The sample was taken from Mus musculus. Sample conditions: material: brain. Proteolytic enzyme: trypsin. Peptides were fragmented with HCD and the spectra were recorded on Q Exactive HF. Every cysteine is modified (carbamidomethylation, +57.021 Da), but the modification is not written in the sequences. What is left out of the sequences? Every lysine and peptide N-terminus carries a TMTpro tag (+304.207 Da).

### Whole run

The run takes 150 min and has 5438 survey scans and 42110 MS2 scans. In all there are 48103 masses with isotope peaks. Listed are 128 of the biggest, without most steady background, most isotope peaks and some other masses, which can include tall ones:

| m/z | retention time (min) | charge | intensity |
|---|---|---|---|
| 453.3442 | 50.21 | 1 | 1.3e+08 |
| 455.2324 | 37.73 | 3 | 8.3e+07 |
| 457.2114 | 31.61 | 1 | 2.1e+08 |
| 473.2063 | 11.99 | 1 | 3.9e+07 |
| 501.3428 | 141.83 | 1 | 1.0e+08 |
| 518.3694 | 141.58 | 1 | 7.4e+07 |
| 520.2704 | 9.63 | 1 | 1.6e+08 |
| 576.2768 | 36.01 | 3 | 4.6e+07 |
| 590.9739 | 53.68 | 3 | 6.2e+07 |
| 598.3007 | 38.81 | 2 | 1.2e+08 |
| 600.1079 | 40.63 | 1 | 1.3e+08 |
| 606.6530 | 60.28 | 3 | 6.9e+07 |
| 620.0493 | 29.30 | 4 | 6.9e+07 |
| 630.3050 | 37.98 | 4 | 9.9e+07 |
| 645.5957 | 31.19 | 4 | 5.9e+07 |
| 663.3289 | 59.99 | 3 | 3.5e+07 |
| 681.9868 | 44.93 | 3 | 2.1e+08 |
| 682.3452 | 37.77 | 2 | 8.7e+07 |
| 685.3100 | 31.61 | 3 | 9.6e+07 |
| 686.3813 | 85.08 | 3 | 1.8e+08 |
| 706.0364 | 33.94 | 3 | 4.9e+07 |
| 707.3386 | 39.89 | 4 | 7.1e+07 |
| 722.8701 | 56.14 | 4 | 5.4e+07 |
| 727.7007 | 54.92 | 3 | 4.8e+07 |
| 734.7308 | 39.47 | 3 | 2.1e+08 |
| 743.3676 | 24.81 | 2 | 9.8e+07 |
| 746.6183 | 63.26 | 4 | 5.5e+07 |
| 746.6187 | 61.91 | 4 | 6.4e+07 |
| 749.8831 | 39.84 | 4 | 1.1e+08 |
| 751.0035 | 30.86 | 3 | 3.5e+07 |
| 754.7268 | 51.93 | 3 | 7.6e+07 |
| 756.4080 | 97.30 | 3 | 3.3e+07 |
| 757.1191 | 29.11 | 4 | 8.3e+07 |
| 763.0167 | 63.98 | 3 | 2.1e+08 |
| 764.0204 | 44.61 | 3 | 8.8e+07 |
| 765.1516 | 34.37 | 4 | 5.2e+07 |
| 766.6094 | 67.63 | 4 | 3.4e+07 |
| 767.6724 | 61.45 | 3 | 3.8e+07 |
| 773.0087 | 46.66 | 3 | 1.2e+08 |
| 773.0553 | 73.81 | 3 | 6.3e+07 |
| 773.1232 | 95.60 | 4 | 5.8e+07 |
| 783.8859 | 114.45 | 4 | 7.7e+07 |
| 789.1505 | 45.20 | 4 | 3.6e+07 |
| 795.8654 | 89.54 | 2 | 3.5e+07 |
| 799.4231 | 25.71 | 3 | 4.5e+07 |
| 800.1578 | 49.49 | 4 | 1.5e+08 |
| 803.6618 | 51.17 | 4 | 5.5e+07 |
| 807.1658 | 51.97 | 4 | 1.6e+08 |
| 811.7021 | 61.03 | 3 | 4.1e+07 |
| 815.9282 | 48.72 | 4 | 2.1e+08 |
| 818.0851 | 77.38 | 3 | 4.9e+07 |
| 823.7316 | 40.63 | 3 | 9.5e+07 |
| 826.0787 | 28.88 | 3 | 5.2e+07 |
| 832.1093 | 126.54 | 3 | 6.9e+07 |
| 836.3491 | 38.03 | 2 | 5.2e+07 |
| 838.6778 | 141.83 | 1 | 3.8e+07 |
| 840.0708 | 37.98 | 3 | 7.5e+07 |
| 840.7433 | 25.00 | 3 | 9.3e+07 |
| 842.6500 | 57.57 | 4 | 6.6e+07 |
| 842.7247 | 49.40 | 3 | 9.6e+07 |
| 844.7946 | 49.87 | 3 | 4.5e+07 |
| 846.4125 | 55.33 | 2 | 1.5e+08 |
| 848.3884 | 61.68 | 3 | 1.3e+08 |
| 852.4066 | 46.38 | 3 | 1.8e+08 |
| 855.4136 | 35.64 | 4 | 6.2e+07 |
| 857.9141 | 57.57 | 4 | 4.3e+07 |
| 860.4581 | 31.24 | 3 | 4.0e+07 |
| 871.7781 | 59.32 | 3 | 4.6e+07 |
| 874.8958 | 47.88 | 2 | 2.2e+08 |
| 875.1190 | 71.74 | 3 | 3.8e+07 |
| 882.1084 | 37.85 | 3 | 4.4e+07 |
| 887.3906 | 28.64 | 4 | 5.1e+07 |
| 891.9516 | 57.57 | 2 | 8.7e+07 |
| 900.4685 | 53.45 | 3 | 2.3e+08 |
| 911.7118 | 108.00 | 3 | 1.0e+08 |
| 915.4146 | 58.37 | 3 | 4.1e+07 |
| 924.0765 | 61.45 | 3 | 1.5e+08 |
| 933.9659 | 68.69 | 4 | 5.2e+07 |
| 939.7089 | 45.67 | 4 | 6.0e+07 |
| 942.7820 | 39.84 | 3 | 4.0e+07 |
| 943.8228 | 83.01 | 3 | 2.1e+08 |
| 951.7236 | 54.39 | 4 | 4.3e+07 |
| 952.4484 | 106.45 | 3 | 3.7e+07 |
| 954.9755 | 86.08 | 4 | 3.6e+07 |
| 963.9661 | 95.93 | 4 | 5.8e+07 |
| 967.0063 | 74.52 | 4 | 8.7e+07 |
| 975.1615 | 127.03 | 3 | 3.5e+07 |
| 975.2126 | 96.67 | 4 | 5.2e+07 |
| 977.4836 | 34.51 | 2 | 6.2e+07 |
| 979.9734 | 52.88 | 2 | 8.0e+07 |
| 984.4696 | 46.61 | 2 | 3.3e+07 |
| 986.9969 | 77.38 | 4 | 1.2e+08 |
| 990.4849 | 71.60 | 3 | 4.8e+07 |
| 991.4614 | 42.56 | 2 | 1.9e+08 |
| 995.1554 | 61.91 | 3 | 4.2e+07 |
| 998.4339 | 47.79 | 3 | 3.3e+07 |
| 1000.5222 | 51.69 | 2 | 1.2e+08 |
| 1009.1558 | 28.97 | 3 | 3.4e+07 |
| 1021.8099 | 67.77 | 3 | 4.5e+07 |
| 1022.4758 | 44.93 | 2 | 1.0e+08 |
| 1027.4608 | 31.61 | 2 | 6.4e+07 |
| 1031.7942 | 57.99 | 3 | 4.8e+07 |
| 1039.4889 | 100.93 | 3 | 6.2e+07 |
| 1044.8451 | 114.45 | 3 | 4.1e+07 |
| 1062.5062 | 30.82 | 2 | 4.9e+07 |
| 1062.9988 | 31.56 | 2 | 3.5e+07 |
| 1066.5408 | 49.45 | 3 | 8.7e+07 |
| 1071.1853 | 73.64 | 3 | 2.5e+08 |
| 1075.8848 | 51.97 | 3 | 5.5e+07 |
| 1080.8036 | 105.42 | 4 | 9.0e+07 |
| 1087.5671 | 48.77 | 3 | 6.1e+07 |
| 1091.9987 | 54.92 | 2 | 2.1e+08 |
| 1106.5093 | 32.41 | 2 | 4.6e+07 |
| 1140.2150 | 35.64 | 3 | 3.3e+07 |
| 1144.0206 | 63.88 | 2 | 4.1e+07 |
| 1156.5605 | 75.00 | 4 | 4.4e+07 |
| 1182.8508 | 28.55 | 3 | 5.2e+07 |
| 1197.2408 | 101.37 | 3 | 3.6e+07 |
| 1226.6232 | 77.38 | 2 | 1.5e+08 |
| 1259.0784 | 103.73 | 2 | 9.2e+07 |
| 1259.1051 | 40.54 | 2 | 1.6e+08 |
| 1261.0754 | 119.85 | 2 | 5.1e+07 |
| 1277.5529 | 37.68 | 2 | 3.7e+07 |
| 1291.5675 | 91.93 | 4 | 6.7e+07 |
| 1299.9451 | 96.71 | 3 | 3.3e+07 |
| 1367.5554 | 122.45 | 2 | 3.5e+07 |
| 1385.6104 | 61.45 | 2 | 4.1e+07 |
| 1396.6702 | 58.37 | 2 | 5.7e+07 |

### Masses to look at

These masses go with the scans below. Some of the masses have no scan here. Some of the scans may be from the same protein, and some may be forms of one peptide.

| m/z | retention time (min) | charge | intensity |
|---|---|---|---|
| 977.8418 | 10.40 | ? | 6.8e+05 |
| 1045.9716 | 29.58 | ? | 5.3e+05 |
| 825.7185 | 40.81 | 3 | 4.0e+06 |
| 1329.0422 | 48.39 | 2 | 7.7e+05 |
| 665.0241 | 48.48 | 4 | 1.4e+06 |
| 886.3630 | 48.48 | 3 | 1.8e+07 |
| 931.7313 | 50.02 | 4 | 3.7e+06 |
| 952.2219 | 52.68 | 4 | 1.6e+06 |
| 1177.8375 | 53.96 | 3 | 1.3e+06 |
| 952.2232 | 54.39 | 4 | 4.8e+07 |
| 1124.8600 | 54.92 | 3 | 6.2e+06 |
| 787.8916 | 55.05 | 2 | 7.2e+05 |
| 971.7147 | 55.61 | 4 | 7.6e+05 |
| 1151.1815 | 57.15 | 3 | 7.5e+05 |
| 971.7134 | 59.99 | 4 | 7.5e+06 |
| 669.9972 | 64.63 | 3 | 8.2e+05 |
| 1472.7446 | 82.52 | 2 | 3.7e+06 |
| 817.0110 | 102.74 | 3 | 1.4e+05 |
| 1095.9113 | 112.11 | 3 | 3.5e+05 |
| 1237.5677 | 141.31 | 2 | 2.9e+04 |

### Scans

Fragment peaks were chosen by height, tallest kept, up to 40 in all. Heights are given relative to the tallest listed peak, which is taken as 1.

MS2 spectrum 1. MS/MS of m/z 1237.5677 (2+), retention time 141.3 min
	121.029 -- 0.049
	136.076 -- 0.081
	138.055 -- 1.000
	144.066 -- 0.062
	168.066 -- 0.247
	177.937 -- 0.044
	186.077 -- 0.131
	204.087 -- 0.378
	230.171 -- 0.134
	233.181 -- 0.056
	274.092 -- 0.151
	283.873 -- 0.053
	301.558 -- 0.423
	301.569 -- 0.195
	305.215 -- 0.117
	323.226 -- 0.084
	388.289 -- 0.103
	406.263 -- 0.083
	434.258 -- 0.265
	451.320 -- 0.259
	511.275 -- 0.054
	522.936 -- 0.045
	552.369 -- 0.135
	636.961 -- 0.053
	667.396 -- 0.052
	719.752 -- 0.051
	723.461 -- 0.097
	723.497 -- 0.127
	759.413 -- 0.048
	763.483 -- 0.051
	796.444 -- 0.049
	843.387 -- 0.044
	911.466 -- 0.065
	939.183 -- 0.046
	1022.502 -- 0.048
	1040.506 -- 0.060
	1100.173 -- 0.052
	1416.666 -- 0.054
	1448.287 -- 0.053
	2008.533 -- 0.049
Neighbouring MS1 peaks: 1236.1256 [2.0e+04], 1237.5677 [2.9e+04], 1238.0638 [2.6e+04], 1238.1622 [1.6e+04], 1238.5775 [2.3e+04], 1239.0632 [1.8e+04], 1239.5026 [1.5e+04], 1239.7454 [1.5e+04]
Fragment ions:
- 451.320: y1
- 552.369: y2
- 667.396: y3
- 796.444: y4
- 911.466: y5
- 1040.506: y6
- 434.258: b1
- 1022.502: y6-18
- 406.263: a1
- 305.215: cleaved tag
Top hit: ESS[Phospho]ESTNTTIEDEDTK - 0.30 or ES[Phospho]SESTNTTIEDEDTK - 0.25 or ESSES[Phospho]TNTTIEDEDTK - 0.20 or ESSEST[Phospho]NTTIEDEDTK - 0.05 or anything else - 0.20
The fragments leave the site open.
Source protein: Calcium/calmodulin-dependent protein kinase type II subunit alpha (Camk2a, P11798), if the peptide is right

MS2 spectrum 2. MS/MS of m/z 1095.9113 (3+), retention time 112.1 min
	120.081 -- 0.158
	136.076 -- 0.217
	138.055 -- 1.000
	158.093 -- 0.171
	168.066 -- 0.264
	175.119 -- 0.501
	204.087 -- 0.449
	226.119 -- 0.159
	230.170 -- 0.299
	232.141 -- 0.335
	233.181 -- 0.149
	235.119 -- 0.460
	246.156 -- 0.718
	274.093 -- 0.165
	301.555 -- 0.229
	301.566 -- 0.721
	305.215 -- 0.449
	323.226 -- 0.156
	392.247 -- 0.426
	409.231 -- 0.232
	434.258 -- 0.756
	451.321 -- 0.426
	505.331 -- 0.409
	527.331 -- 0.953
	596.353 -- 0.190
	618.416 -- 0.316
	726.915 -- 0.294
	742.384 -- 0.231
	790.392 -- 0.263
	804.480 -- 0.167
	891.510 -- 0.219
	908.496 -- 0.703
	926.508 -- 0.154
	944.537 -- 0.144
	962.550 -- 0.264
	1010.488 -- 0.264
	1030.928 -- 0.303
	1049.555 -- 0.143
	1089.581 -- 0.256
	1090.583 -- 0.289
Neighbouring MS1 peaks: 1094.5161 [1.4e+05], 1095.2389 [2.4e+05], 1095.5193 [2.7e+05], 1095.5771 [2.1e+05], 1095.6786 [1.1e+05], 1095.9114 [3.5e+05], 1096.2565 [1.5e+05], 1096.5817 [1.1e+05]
Fragment ions:
- 175.119: y1
- 232.141: y2
- 527.331: y5
- 392.247: b1
- 505.331: b2
- 618.416: b3
- 804.480: b5
- 891.510: b6
- 962.550: b7
- 158.093: y1-17
- 596.353: y6-98
- 908.496: y9-98
- 944.537: b7-18
- 305.215: cleaved tag
Top hit: SLLGESAPALHLNKGT[Phospho]PSQS[Phospho]PVVGR with an M+2 precursor - 0.85 or anything else - 0.15
Source protein: Arf-GAP domain and FG repeat-containing protein 1 (Agfg1, Q8K2K6)

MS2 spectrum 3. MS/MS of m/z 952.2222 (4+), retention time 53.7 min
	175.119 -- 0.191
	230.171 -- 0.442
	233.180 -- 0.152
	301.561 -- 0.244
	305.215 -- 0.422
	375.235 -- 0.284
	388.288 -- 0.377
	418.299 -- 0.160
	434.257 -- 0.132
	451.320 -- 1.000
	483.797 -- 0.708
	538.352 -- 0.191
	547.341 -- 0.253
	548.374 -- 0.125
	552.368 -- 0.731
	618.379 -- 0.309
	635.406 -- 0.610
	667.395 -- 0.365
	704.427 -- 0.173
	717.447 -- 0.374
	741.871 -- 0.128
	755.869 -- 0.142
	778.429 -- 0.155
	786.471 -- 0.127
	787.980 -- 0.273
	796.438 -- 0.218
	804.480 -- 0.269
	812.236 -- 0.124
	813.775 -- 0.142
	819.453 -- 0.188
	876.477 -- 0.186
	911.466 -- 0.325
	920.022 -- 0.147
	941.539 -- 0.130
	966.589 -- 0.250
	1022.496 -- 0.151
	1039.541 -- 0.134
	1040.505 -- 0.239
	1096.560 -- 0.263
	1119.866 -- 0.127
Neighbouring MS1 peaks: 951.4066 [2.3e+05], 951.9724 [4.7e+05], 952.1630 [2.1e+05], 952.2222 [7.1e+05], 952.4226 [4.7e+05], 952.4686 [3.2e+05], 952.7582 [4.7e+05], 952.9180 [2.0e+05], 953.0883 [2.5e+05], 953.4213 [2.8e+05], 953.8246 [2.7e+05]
Fragment ions:
- 451.320: y1
- 552.368: y2
- 667.395: y3
- 796.438: y4
- 911.466: y5
- 1040.505: y6
- 966.589: b3
- 483.797: b3(2+)
- 778.429: y4-18
- 1022.496: y6-18
- 704.427: internal-DGVK
- 305.215: cleaved tag
Top hit: KNDGVKES[Phospho]S[Phospho]ESTNTTIEDEDTK with an M+2 precursor - 0.10 or KNDGVKES[Phospho]SES[Phospho]TNTTIEDEDTK with an M+2 precursor - 0.10 or KNDGVKESS[Phospho]ES[Phospho]TNTTIEDEDTK with an M+2 precursor - 0.10 or KNDGVKESSES[Phospho]TNT[Phospho]TIEDEDTK with an M+2 precursor - 0.05 or anything else - 0.65
The fragments leave the site open.
Source protein: Calcium/calmodulin-dependent protein kinase type II subunit alpha (Camk2a, P11798), if the peptide is right

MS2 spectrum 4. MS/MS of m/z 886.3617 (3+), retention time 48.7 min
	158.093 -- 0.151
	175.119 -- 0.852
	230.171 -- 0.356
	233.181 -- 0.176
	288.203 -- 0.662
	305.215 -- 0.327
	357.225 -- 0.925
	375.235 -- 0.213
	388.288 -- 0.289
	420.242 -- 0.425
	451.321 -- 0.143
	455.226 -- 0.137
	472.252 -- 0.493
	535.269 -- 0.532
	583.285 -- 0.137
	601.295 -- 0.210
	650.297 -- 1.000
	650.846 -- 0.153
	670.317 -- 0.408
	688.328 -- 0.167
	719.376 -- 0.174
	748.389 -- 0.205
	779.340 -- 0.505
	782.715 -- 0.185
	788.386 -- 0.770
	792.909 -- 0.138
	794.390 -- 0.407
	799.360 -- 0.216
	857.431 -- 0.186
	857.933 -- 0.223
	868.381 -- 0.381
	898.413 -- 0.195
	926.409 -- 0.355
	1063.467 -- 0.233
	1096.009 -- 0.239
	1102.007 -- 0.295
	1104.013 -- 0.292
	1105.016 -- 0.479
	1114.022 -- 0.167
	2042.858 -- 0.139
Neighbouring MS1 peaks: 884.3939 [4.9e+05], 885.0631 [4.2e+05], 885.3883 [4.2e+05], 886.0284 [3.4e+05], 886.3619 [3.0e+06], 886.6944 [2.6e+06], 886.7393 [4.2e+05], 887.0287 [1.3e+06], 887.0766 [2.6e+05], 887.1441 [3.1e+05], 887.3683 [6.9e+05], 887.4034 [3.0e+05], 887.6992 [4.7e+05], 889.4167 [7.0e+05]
Fragment ions:
- 175.119: y1
- 288.203: y2
- 420.242: b1
- 535.269: b2
- 650.297: b3
- 779.340: b4
- 926.409: b5
- 1063.467: b6
- 748.389: b7(2+)
- 158.093: y1-17
- 357.225: y3-98
- 472.252: y4-98
- 601.295: y5-98
- 898.413: a5
- 305.215: cleaved tag
Top hit: DDDEFHKS[Phospho]ES[Phospho]EDS[Phospho]IR - 0.95
Source protein: Sodium channel protein type 1 subunit alpha (Scn1a, A2APX8)

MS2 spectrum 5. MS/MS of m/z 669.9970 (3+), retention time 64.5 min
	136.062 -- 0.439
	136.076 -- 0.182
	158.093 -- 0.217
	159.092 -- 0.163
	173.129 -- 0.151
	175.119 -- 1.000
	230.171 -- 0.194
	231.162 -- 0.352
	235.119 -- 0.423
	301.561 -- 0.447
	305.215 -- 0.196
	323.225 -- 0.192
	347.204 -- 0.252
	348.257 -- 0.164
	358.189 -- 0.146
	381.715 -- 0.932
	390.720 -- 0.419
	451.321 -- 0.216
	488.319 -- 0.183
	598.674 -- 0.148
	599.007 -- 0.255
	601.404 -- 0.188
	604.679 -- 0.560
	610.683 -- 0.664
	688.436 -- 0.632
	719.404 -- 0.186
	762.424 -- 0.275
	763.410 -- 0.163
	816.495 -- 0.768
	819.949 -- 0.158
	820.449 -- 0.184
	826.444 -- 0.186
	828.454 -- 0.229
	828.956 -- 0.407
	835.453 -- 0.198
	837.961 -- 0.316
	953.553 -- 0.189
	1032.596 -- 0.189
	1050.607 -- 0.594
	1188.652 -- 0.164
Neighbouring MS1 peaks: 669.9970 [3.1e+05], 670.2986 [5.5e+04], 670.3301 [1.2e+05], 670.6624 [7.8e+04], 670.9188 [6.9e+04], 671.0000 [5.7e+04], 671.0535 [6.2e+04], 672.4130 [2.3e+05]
Fragment ions:
- 175.119: y1
- 488.319: y4
- 601.404: y5
- 688.436: y6
- 816.495: y7
- 953.553: y8
- 1050.607: y9
- 231.162: b1(2+)
- 158.093: y1-17
- 1032.596: y9-18
- 347.204: b3-98(2+)
- 136.076: immonium Y
- 305.215: cleaved tag
Top hit: RYS[Phospho]S[Phospho]PHQSLLSIR - 0.90 or RY[Phospho]SS[Phospho]PHQSLLSIR - 0.05
The fragments leave the site open.
Source protein: Sodium channel protein type 1 subunit alpha (Scn1a, A2APX8)

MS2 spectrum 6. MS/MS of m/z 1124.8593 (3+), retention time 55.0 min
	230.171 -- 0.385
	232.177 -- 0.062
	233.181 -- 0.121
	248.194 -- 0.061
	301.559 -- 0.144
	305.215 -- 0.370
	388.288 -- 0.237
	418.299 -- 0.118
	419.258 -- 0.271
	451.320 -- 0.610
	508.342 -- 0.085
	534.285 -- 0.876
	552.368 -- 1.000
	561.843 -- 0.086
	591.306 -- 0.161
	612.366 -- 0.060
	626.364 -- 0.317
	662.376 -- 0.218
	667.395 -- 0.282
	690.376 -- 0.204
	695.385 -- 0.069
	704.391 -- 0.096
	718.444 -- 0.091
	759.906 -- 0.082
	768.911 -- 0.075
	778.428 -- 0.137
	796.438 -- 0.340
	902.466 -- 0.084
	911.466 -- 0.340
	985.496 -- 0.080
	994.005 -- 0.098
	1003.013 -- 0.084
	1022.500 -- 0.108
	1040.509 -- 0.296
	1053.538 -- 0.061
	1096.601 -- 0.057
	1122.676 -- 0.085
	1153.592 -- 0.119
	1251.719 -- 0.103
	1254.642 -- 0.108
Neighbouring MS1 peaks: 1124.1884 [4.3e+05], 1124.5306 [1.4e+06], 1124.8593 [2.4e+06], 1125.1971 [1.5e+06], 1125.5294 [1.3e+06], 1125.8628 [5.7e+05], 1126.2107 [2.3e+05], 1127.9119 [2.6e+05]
Fragment ions:
- 451.320: y1
- 552.368: y2
- 667.395: y3
- 796.438: y4
- 911.466: y5
- 1040.509: y6
- 1153.592: y7
- 1254.642: y8
- 419.258: b1
- 534.285: b2
- 591.306: b3
- 690.376: b4
- 1122.676: b5
- 561.843: b5(2+)
- 1251.719: b6
- 626.364: b6(2+)
- 778.428: y4-18
- 1022.500: y6-18
- 704.391: b8-98(2+)
- 768.911: b9-98(2+)
- 662.376: a4
- 718.444: internal-GVKE
- 305.215: cleaved tag
Top hit: NDGVKESS[Phospho]ES[Phospho]TNTTIEDEDTK with an M+1 precursor - 0.25 or NDGVKESS[Phospho]EST[Phospho]NTTIEDEDTK with an M+1 precursor - 0.20 or NDGVKES[Phospho]SES[Phospho]TNTTIEDEDTK with an M+1 precursor - 0.15 or NDGVKESS[Phospho]ESTNT[Phospho]TIEDEDTK with an M+1 precursor - 0.15 or anything else - 0.25
The fragments leave the site open.
Source protein: Calcium/calmodulin-dependent protein kinase type II subunit alpha (Camk2a, P11798), if the peptide is right

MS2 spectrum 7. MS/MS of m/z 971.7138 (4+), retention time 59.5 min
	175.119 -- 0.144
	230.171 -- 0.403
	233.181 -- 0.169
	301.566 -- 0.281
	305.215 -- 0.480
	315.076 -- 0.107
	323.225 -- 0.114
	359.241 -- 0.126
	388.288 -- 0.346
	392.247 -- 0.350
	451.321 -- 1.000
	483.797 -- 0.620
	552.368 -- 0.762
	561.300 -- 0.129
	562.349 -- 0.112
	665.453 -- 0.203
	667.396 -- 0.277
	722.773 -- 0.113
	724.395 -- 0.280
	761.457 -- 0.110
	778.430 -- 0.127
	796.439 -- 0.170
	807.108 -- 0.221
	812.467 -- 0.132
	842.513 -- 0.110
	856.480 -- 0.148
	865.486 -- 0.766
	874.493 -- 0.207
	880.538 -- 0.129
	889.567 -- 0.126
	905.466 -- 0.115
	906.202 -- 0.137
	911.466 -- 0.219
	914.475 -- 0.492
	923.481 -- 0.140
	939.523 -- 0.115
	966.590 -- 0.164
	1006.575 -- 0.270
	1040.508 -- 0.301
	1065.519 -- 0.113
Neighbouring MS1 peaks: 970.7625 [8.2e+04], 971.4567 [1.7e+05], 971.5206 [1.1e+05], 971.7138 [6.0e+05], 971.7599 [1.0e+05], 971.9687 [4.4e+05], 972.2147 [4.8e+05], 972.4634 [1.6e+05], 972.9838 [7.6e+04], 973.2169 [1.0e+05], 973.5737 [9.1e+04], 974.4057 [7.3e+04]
Fragment ions: no assignments
Top hit: no confident match

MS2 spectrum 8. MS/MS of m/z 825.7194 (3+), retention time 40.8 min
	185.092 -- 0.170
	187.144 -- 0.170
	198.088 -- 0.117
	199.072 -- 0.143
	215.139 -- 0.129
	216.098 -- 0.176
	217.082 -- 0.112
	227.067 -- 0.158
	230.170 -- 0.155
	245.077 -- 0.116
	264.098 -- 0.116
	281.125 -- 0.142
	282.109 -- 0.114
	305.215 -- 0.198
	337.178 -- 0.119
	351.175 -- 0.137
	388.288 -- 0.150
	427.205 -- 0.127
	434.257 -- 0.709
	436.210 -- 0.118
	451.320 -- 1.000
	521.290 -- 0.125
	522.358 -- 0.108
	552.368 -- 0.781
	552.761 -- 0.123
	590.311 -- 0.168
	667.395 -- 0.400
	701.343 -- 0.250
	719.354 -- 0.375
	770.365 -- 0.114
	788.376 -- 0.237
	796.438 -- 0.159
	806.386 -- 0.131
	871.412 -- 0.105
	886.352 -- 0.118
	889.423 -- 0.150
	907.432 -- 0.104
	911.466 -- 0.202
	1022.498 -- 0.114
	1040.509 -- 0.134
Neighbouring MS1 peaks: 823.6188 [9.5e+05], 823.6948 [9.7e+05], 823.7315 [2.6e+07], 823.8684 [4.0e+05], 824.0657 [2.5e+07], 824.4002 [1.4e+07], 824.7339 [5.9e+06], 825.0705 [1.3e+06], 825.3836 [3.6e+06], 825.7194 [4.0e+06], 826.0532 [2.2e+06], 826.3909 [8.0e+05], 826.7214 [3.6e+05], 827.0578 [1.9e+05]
Fragment ions:
- 451.320: y1
- 552.368: y2
- 667.395: y3
- 796.438: y4
- 911.466: y5
- 1040.509: y6
- 434.257: b1
- 521.290: b2
- 1022.498: y6-18
- 590.311: b3-98
- 719.354: b4-98
- 806.386: b5-98
- 886.352: b5-18
- 907.432: b6-98
- 187.144: internal-TI-28
- 198.088: internal-TN-18
- 199.072: internal-ES-18
- 215.139: internal-TI
- 216.098: internal-TN
- 217.082: internal-ES
- 227.067: internal-ED-18
- 245.077: internal-ED
- 305.215: cleaved tag
Top hit: ESS[Phospho]ESTNTTIEDEDTK with an M+1 precursor - 0.90 or ESSES[Phospho]TNTTIEDEDTK with an M+1 precursor - 0.05
The fragments leave the site open.
Source protein: Calcium/calmodulin-dependent protein kinase type II subunit alpha (Camk2a, P11798)

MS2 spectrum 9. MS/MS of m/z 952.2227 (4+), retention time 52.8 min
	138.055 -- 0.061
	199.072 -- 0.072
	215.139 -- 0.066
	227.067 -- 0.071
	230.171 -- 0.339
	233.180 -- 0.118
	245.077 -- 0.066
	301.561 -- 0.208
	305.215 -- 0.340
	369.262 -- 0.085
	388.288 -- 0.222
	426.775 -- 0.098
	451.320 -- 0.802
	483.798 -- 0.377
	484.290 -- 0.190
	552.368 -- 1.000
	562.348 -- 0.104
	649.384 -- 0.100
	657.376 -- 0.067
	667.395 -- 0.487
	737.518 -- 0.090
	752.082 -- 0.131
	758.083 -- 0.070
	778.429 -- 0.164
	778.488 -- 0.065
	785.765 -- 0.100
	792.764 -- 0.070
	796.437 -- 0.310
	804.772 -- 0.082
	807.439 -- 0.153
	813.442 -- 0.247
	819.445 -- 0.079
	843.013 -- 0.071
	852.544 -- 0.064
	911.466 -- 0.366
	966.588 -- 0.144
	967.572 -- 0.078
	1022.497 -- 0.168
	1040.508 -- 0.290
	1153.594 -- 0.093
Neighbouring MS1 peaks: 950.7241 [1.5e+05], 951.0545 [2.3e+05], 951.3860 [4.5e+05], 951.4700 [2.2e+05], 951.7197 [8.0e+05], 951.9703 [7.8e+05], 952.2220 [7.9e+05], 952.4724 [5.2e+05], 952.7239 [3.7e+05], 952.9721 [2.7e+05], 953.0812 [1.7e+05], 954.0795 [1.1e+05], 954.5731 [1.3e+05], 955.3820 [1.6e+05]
Fragment ions:
- 451.320: y1
- 552.368: y2
- 667.395: y3
- 796.437: y4
- 911.466: y5
- 1040.508: y6
- 1153.594: y7
- 737.518: b1
- 369.262: b1(2+)
- 852.544: b2
- 426.775: b2(2+)
- 967.572: b3
- 484.290: b3(2+)
- 778.488: b6(2+)
- 843.013: b7(2+)
- 649.384: y3-18
- 778.429: y4-18
- 1022.497: y6-18
- 227.067: internal-ED-18
- 245.077: internal-ED
- 305.215: cleaved tag
Top hit: KN[Deamidated]DGVKESSESTNT[Phospho]T[Phospho]IEDEDTK with an M+1 precursor - 0.25 or KNDGVKES[Phospho]SES[Phospho]TNTTIEDEDTK with an M+2 precursor - 0.10 or KNDGVKES[Phospho]S[Phospho]ESTNTTIEDEDTK with an M+2 precursor - 0.05 or KNDGVKESS[Phospho]ES[Phospho]TNTTIEDEDTK with an M+2 precursor - 0.05 or anything else - 0.55
Source protein: Calcium/calmodulin-dependent protein kinase type II subunit alpha (Camk2a, P11798), if the peptide is right

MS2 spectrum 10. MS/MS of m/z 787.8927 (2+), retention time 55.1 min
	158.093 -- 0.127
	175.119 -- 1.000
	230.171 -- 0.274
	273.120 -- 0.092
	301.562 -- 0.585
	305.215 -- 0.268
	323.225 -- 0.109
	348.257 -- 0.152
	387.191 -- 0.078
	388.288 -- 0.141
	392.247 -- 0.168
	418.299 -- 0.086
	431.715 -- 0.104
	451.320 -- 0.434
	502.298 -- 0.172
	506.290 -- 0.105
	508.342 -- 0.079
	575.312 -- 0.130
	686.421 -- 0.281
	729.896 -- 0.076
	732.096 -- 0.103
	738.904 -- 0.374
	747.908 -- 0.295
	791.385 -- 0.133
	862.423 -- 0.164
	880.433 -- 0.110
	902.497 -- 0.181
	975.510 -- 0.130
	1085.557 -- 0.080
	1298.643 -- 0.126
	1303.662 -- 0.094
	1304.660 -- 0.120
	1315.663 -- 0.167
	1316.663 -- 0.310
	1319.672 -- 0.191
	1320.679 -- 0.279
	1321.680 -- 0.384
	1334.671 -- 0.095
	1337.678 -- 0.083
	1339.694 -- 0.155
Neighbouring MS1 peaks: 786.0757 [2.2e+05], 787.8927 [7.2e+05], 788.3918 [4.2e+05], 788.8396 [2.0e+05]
Fragment ions:
- 175.119: y1
- 502.298: y4
- 686.421: y6
- 902.497: y8
- 392.247: b1
- 506.290: b2
- 158.093: y1-17
- 273.120: y2-17
- 1085.557: y10-98
- 575.312: b3-98
- 791.385: b5-98
- 862.423: b6-98
- 975.510: b7-98
- 738.904: prec-98(2+)
- 305.215: cleaved tag
Top hit: SNS[Phospho]SEALLVDR - 0.98
Source protein: Coiled-coil domain-containing protein 120 (Ccdc120, A2AEV7)

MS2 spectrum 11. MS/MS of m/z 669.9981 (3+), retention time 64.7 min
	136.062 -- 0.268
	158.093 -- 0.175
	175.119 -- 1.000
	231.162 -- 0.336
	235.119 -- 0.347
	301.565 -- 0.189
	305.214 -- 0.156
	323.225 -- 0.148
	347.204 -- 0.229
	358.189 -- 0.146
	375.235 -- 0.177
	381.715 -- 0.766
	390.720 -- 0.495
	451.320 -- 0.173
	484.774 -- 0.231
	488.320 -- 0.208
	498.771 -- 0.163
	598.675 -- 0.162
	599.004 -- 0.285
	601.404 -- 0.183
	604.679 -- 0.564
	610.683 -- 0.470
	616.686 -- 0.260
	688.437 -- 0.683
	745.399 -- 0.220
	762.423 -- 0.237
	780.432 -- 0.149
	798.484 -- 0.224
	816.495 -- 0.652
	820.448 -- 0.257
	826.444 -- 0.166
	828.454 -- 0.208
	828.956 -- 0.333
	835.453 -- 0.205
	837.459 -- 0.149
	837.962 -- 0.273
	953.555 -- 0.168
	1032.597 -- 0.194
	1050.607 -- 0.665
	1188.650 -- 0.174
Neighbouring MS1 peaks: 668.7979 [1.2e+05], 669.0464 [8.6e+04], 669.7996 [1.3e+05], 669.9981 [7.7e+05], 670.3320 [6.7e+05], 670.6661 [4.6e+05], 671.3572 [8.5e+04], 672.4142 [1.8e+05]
Same precursor as scan 5 and at about the same time. The peaks in common include scan 5's b1(2+), y1, y4, y5, y6, y7, y8 and y9.
Fragment ions:
- 175.119: y1
- 375.235: y3
- 488.320: y4
- 601.404: y5
- 688.437: y6
- 816.495: y7
- 953.555: y8
- 1050.607: y9
- 231.162: b1(2+)
- 158.093: y1-17
- 798.484: y7-18
- 1032.597: y9-18
- 347.204: b3-98(2+)
- 235.119: internal-PH
- 305.214: cleaved tag
Top hit: RYS[Phospho]S[Phospho]PHQSLLSIR - 0.90 or RY[Phospho]SS[Phospho]PHQSLLSIR - 0.10
The fragments leave the site open.
Source protein: Sodium channel protein type 1 subunit alpha (Scn1a, A2APX8)

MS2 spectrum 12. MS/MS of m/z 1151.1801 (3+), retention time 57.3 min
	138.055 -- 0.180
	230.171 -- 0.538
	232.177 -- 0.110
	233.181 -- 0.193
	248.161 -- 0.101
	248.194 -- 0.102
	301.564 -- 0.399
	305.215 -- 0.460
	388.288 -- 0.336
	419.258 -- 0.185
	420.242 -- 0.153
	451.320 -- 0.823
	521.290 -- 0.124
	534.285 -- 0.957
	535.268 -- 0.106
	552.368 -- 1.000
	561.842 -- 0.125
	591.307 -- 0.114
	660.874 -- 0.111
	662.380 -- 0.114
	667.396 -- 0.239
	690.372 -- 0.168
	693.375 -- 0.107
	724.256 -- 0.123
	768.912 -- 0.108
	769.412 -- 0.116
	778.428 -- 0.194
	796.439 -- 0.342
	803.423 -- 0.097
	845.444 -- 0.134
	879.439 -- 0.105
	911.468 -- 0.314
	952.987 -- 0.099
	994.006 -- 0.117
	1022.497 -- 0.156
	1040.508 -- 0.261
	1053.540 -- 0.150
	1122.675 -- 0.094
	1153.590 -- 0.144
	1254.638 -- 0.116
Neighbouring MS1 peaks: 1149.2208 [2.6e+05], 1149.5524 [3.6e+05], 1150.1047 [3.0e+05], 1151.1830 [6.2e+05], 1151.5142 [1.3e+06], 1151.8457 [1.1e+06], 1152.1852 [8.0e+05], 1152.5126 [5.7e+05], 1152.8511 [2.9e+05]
Fragment ions:
- 451.320: y1
- 552.368: y2
- 667.396: y3
- 796.439: y4
- 911.468: y5
- 1040.508: y6
- 1153.590: y7
- 1254.638: y8
- 419.258: b1
- 534.285: b2
- 591.307: b3
- 690.372: b4
- 1122.675: b5
- 561.842: b5(2+)
- 778.428: y4-18
- 1022.497: y6-18
- 660.874: b7-98(2+)
- 768.912: b9-98(2+)
- 662.380: a4
- 305.215: cleaved tag
- 769.412: b9-98(2+) isotope
Top hit: NDGVKES[Phospho]SES[Phospho]T[Phospho]NTTIEDEDTK - 0.35 or NDGVKES[Phospho]SES[Phospho]TNT[Phospho]TIEDEDTK - 0.25 or NDGVKES[Phospho]SEST[Phospho]NT[Phospho]TIEDEDTK - 0.15 or NDGVKES[Phospho]S[Phospho]ES[Phospho]TNTTIEDEDTK - 0.05 or anything else - 0.20
The fragments leave the site open.
Source protein: Calcium/calmodulin-dependent protein kinase type II subunit alpha (Camk2a, P11798), if the peptide is right

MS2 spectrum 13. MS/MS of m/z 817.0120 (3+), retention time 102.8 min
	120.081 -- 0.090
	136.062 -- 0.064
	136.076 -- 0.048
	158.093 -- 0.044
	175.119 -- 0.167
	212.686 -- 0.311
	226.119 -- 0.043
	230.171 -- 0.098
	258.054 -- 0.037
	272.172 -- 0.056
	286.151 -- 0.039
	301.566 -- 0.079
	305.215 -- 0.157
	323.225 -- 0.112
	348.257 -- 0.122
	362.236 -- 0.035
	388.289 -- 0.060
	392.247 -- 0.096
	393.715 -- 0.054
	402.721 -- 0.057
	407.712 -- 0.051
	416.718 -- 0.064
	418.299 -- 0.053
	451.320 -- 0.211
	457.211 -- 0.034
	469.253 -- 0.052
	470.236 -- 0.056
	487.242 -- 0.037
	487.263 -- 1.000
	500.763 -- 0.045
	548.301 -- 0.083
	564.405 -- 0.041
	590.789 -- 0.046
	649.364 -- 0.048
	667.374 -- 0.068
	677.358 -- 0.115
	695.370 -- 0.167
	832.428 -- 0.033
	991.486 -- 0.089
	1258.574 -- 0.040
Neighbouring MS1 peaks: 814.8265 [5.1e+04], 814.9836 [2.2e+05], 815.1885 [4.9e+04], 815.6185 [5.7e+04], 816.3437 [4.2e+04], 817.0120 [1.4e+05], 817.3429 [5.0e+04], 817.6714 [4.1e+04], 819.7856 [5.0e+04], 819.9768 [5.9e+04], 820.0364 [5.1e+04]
Fragment ions:
- 175.119: y1
- 487.263: y4
- 991.486: y8
- 392.247: b1
- 158.093: y1-17
- 286.151: y2-17
- 469.253: y4-18
- 470.236: y4-17
- 487.242: y8-18(2+)
- 548.301: b3-98
- 695.370: b4-98
- 832.428: b5-98
- 416.718: b5-98(2+)
- 120.081: immonium F
- 305.215: cleaved tag
Top hit: SSS[Phospho]FHVS[Phospho]M[Oxidation]DFLEDPSQR - 0.55 or SS[Phospho]SFHVS[Phospho]M[Oxidation]DFLEDPSQR - 0.35 or anything else - 0.10
The fragments leave the site open.
Source protein: Sodium channel protein type 1 subunit alpha (Scn1a, A2APX8)

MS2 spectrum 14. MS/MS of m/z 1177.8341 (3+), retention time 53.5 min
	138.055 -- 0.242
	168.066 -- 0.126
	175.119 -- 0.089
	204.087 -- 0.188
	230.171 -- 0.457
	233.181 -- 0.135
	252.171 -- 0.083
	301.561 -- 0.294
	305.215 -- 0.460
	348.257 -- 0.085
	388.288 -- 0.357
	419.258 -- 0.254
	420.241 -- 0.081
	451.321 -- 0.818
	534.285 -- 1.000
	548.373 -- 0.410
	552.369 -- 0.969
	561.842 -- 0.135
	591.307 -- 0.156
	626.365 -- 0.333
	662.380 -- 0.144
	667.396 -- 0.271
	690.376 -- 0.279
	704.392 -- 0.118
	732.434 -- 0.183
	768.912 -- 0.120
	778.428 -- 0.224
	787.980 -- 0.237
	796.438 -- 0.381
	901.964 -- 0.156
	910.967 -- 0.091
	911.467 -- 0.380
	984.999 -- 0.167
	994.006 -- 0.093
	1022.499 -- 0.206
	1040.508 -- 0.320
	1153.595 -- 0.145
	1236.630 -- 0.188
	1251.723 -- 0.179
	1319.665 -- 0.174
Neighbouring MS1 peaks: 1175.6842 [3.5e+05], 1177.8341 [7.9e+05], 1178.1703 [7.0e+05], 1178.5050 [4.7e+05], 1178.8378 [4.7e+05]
Fragment ions:
- 451.321: y1
- 552.369: y2
- 667.396: y3
- 796.438: y4
- 911.467: y5
- 1040.508: y6
- 1153.595: y7
- 419.258: b1
- 534.285: b2
- 591.307: b3
- 690.376: b4
- 561.842: b5(2+)
- 1251.723: b6
- 626.365: b6(2+)
- 778.428: y4-18
- 1022.499: y6-18
- 1236.630: y8-98
- 704.392: b8-98(2+)
- 768.912: b9-98(2+)
- 662.380: a4
- 305.215: cleaved tag
Top hit: NDGVKESS[Phospho]ES[Phospho]T[Phospho]NTT[Phospho]IEDEDTK - 0.25 or NDGVKESS[Phospho]ES[Phospho]TNT[Phospho]T[Phospho]IEDEDTK - 0.15 or NDGVKES[Phospho]SES[Phospho]T[Phospho]NTT[Phospho]IEDEDTK - 0.15 or NDGVKESS[Phospho]EST[Phospho]NT[Phospho]T[Phospho]IEDEDTK - 0.15 or anything else - 0.30
The fragments leave the site open.
Source protein: Calcium/calmodulin-dependent protein kinase type II subunit alpha (Camk2a, P11798), if the peptide is right

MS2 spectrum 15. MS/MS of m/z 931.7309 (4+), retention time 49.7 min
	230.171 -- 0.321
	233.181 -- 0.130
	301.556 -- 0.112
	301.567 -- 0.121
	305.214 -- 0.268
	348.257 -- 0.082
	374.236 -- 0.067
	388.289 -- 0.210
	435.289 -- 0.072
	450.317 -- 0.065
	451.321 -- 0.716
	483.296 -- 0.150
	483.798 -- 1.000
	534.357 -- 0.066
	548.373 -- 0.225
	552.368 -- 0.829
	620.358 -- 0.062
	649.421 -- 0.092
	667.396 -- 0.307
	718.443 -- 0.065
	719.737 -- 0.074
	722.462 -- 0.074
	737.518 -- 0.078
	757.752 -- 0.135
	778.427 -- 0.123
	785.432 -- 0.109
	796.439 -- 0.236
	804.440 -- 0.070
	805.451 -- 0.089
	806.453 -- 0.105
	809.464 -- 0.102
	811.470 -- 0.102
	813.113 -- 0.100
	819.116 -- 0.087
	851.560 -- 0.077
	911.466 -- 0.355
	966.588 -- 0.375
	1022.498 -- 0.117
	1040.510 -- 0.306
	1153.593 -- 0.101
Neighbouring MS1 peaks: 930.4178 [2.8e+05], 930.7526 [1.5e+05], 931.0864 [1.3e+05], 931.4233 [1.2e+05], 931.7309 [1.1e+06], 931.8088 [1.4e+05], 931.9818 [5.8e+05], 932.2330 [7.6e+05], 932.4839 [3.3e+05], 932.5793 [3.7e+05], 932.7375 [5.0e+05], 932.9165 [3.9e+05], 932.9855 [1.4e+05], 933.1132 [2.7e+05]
Fragment ions:
- 451.321: y1
- 552.368: y2
- 667.396: y3
- 796.439: y4
- 911.466: y5
- 1040.510: y6
- 1153.593: y7
- 737.518: b1
- 851.560: b2
- 966.588: b3
- 483.798: b3(2+)
- 534.357: y2-18
- 778.427: y4-18
- 1022.498: y6-18
- 718.443: internal-GVKE
- 305.214: cleaved tag
Top hit: KNDGVKES[Phospho]SESTNTTIEDEDTK - 0.20 or KNDGVKESSES[Phospho]TNTTIEDEDTK - 0.20 or KNDGVKESS[Phospho]ESTNTTIEDEDTK - 0.20 or KNDGVKESSEST[Phospho]NTTIEDEDTK - 0.10 or anything else - 0.30
The fragments leave the site open.
Source protein: Calcium/calmodulin-dependent protein kinase type II subunit alpha (Camk2a, P11798), if the peptide is right

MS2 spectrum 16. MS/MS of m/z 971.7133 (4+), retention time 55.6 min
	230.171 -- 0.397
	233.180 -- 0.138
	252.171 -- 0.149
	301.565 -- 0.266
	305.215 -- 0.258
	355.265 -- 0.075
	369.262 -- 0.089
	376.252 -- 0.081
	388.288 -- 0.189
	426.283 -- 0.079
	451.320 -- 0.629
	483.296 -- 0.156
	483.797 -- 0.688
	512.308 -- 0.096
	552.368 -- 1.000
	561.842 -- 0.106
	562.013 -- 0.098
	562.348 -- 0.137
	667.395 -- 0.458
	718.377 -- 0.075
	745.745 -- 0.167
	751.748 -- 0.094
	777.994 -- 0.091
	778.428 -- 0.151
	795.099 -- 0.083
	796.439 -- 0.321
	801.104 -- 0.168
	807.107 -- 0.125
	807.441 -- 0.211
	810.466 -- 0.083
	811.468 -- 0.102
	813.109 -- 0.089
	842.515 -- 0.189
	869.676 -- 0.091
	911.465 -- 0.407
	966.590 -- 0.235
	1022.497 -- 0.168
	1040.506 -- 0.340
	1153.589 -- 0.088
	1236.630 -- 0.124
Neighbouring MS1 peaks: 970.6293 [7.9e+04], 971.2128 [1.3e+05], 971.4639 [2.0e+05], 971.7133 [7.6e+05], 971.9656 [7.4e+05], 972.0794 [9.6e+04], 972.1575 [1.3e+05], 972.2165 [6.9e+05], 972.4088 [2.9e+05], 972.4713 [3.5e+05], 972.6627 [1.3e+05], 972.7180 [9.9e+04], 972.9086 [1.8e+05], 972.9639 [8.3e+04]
Fragment ions:
- 451.320: y1
- 552.368: y2
- 667.395: y3
- 796.439: y4
- 911.465: y5
- 1040.506: y6
- 1153.589: y7
- 369.262: b1(2+)
- 426.283: b2(2+)
- 966.590: b3
- 483.797: b3(2+)
- 512.308: b4(2+)
- 561.842: b5(2+)
- 777.994: b6(2+)
- 842.515: b7(2+)
- 562.013: b7(3+)
- 778.428: y4-18
- 1022.497: y6-18
- 1236.630: y8-98
- 305.215: cleaved tag
- 562.348: b7(3+) isotope
Top hit: KNDGVKESS[Phospho]ES[Phospho]TNTT[Phospho]IEDEDTK - 0.15 or KNDGVKES[Phospho]S[Phospho]ESTNTT[Phospho]IEDEDTK - 0.10 or KNDGVKES[Phospho]SES[Phospho]TNTT[Phospho]IEDEDTK - 0.10 or KNDGVKESS[Phospho]EST[Phospho]NTT[Phospho]IEDEDTK - 0.10 or anything else - 0.55
The fragments leave the site open.
Source protein: Calcium/calmodulin-dependent protein kinase type II subunit alpha (Camk2a, P11798), if the peptide is right

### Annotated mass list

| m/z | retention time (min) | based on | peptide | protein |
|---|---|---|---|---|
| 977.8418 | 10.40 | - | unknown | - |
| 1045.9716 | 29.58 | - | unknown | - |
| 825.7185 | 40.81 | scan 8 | ESS[Phospho]ESTNTTIEDEDTK with an M+1 precursor (site uncertain) | Camk2a |
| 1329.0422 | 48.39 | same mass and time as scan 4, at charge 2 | DDDEFHKS[Phospho]ES[Phospho]EDS[Phospho]IR | Scn1a |
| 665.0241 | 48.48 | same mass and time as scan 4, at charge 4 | DDDEFHKS[Phospho]ES[Phospho]EDS[Phospho]IR | Scn1a |
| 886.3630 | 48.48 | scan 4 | DDDEFHKS[Phospho]ES[Phospho]EDS[Phospho]IR | Scn1a |
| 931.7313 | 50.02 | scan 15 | KNDGVKES[Phospho]SESTNTTIEDEDTK (only a guess) | Camk2a, if the peptide is right |
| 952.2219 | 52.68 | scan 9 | KN[Deamidated]DGVKESSESTNT[Phospho]T[Phospho]IEDEDTK with an M+1 precursor (only a guess) | Camk2a, if the peptide is right |
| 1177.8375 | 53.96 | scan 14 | NDGVKESS[Phospho]ES[Phospho]T[Phospho]NTT[Phospho]IEDEDTK (only a guess) | Camk2a, if the peptide is right |
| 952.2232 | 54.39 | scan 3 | KNDGVKES[Phospho]S[Phospho]ESTNTTIEDEDTK with an M+2 precursor (only a guess) | Camk2a, if the peptide is right |
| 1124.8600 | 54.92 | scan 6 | NDGVKESS[Phospho]ES[Phospho]TNTTIEDEDTK with an M+1 precursor (only a guess) | Camk2a, if the peptide is right |
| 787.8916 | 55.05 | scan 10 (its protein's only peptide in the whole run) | SNS[Phospho]SEALLVDR | Ccdc120 (rests on one peptide) |
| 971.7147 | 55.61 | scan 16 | KNDGVKESS[Phospho]ES[Phospho]TNTT[Phospho]IEDEDTK (only a guess) | Camk2a, if the peptide is right |
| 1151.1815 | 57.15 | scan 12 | NDGVKES[Phospho]SES[Phospho]T[Phospho]NTTIEDEDTK (only a guess) | Camk2a, if the peptide is right |
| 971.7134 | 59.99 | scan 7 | unknown | - |
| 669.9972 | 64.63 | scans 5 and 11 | RYS[Phospho]S[Phospho]PHQSLLSIR (site uncertain) | Scn1a |
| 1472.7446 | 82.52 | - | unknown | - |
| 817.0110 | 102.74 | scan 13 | SSS[Phospho]FHVS[Phospho]M[Oxidation]DFLEDPSQR (site uncertain) | Scn1a |
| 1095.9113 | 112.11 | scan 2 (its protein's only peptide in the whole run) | SLLGESAPALHLNKGT[Phospho]PSQS[Phospho]PVVGR with an M+2 precursor | Agfg1 (rests on one peptide) |
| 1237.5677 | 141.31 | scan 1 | ESS[Phospho]ESTNTTIEDEDTK (only a guess) | Camk2a, if the peptide is right |

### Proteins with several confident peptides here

- Scans 4, 5, 11 and 13: 3 peptides of Sodium channel protein type 1 subunit alpha (Scn1a, A2APX8). These scans cover residues 516-530, 548-560 and 694-710 of its 2009 residues.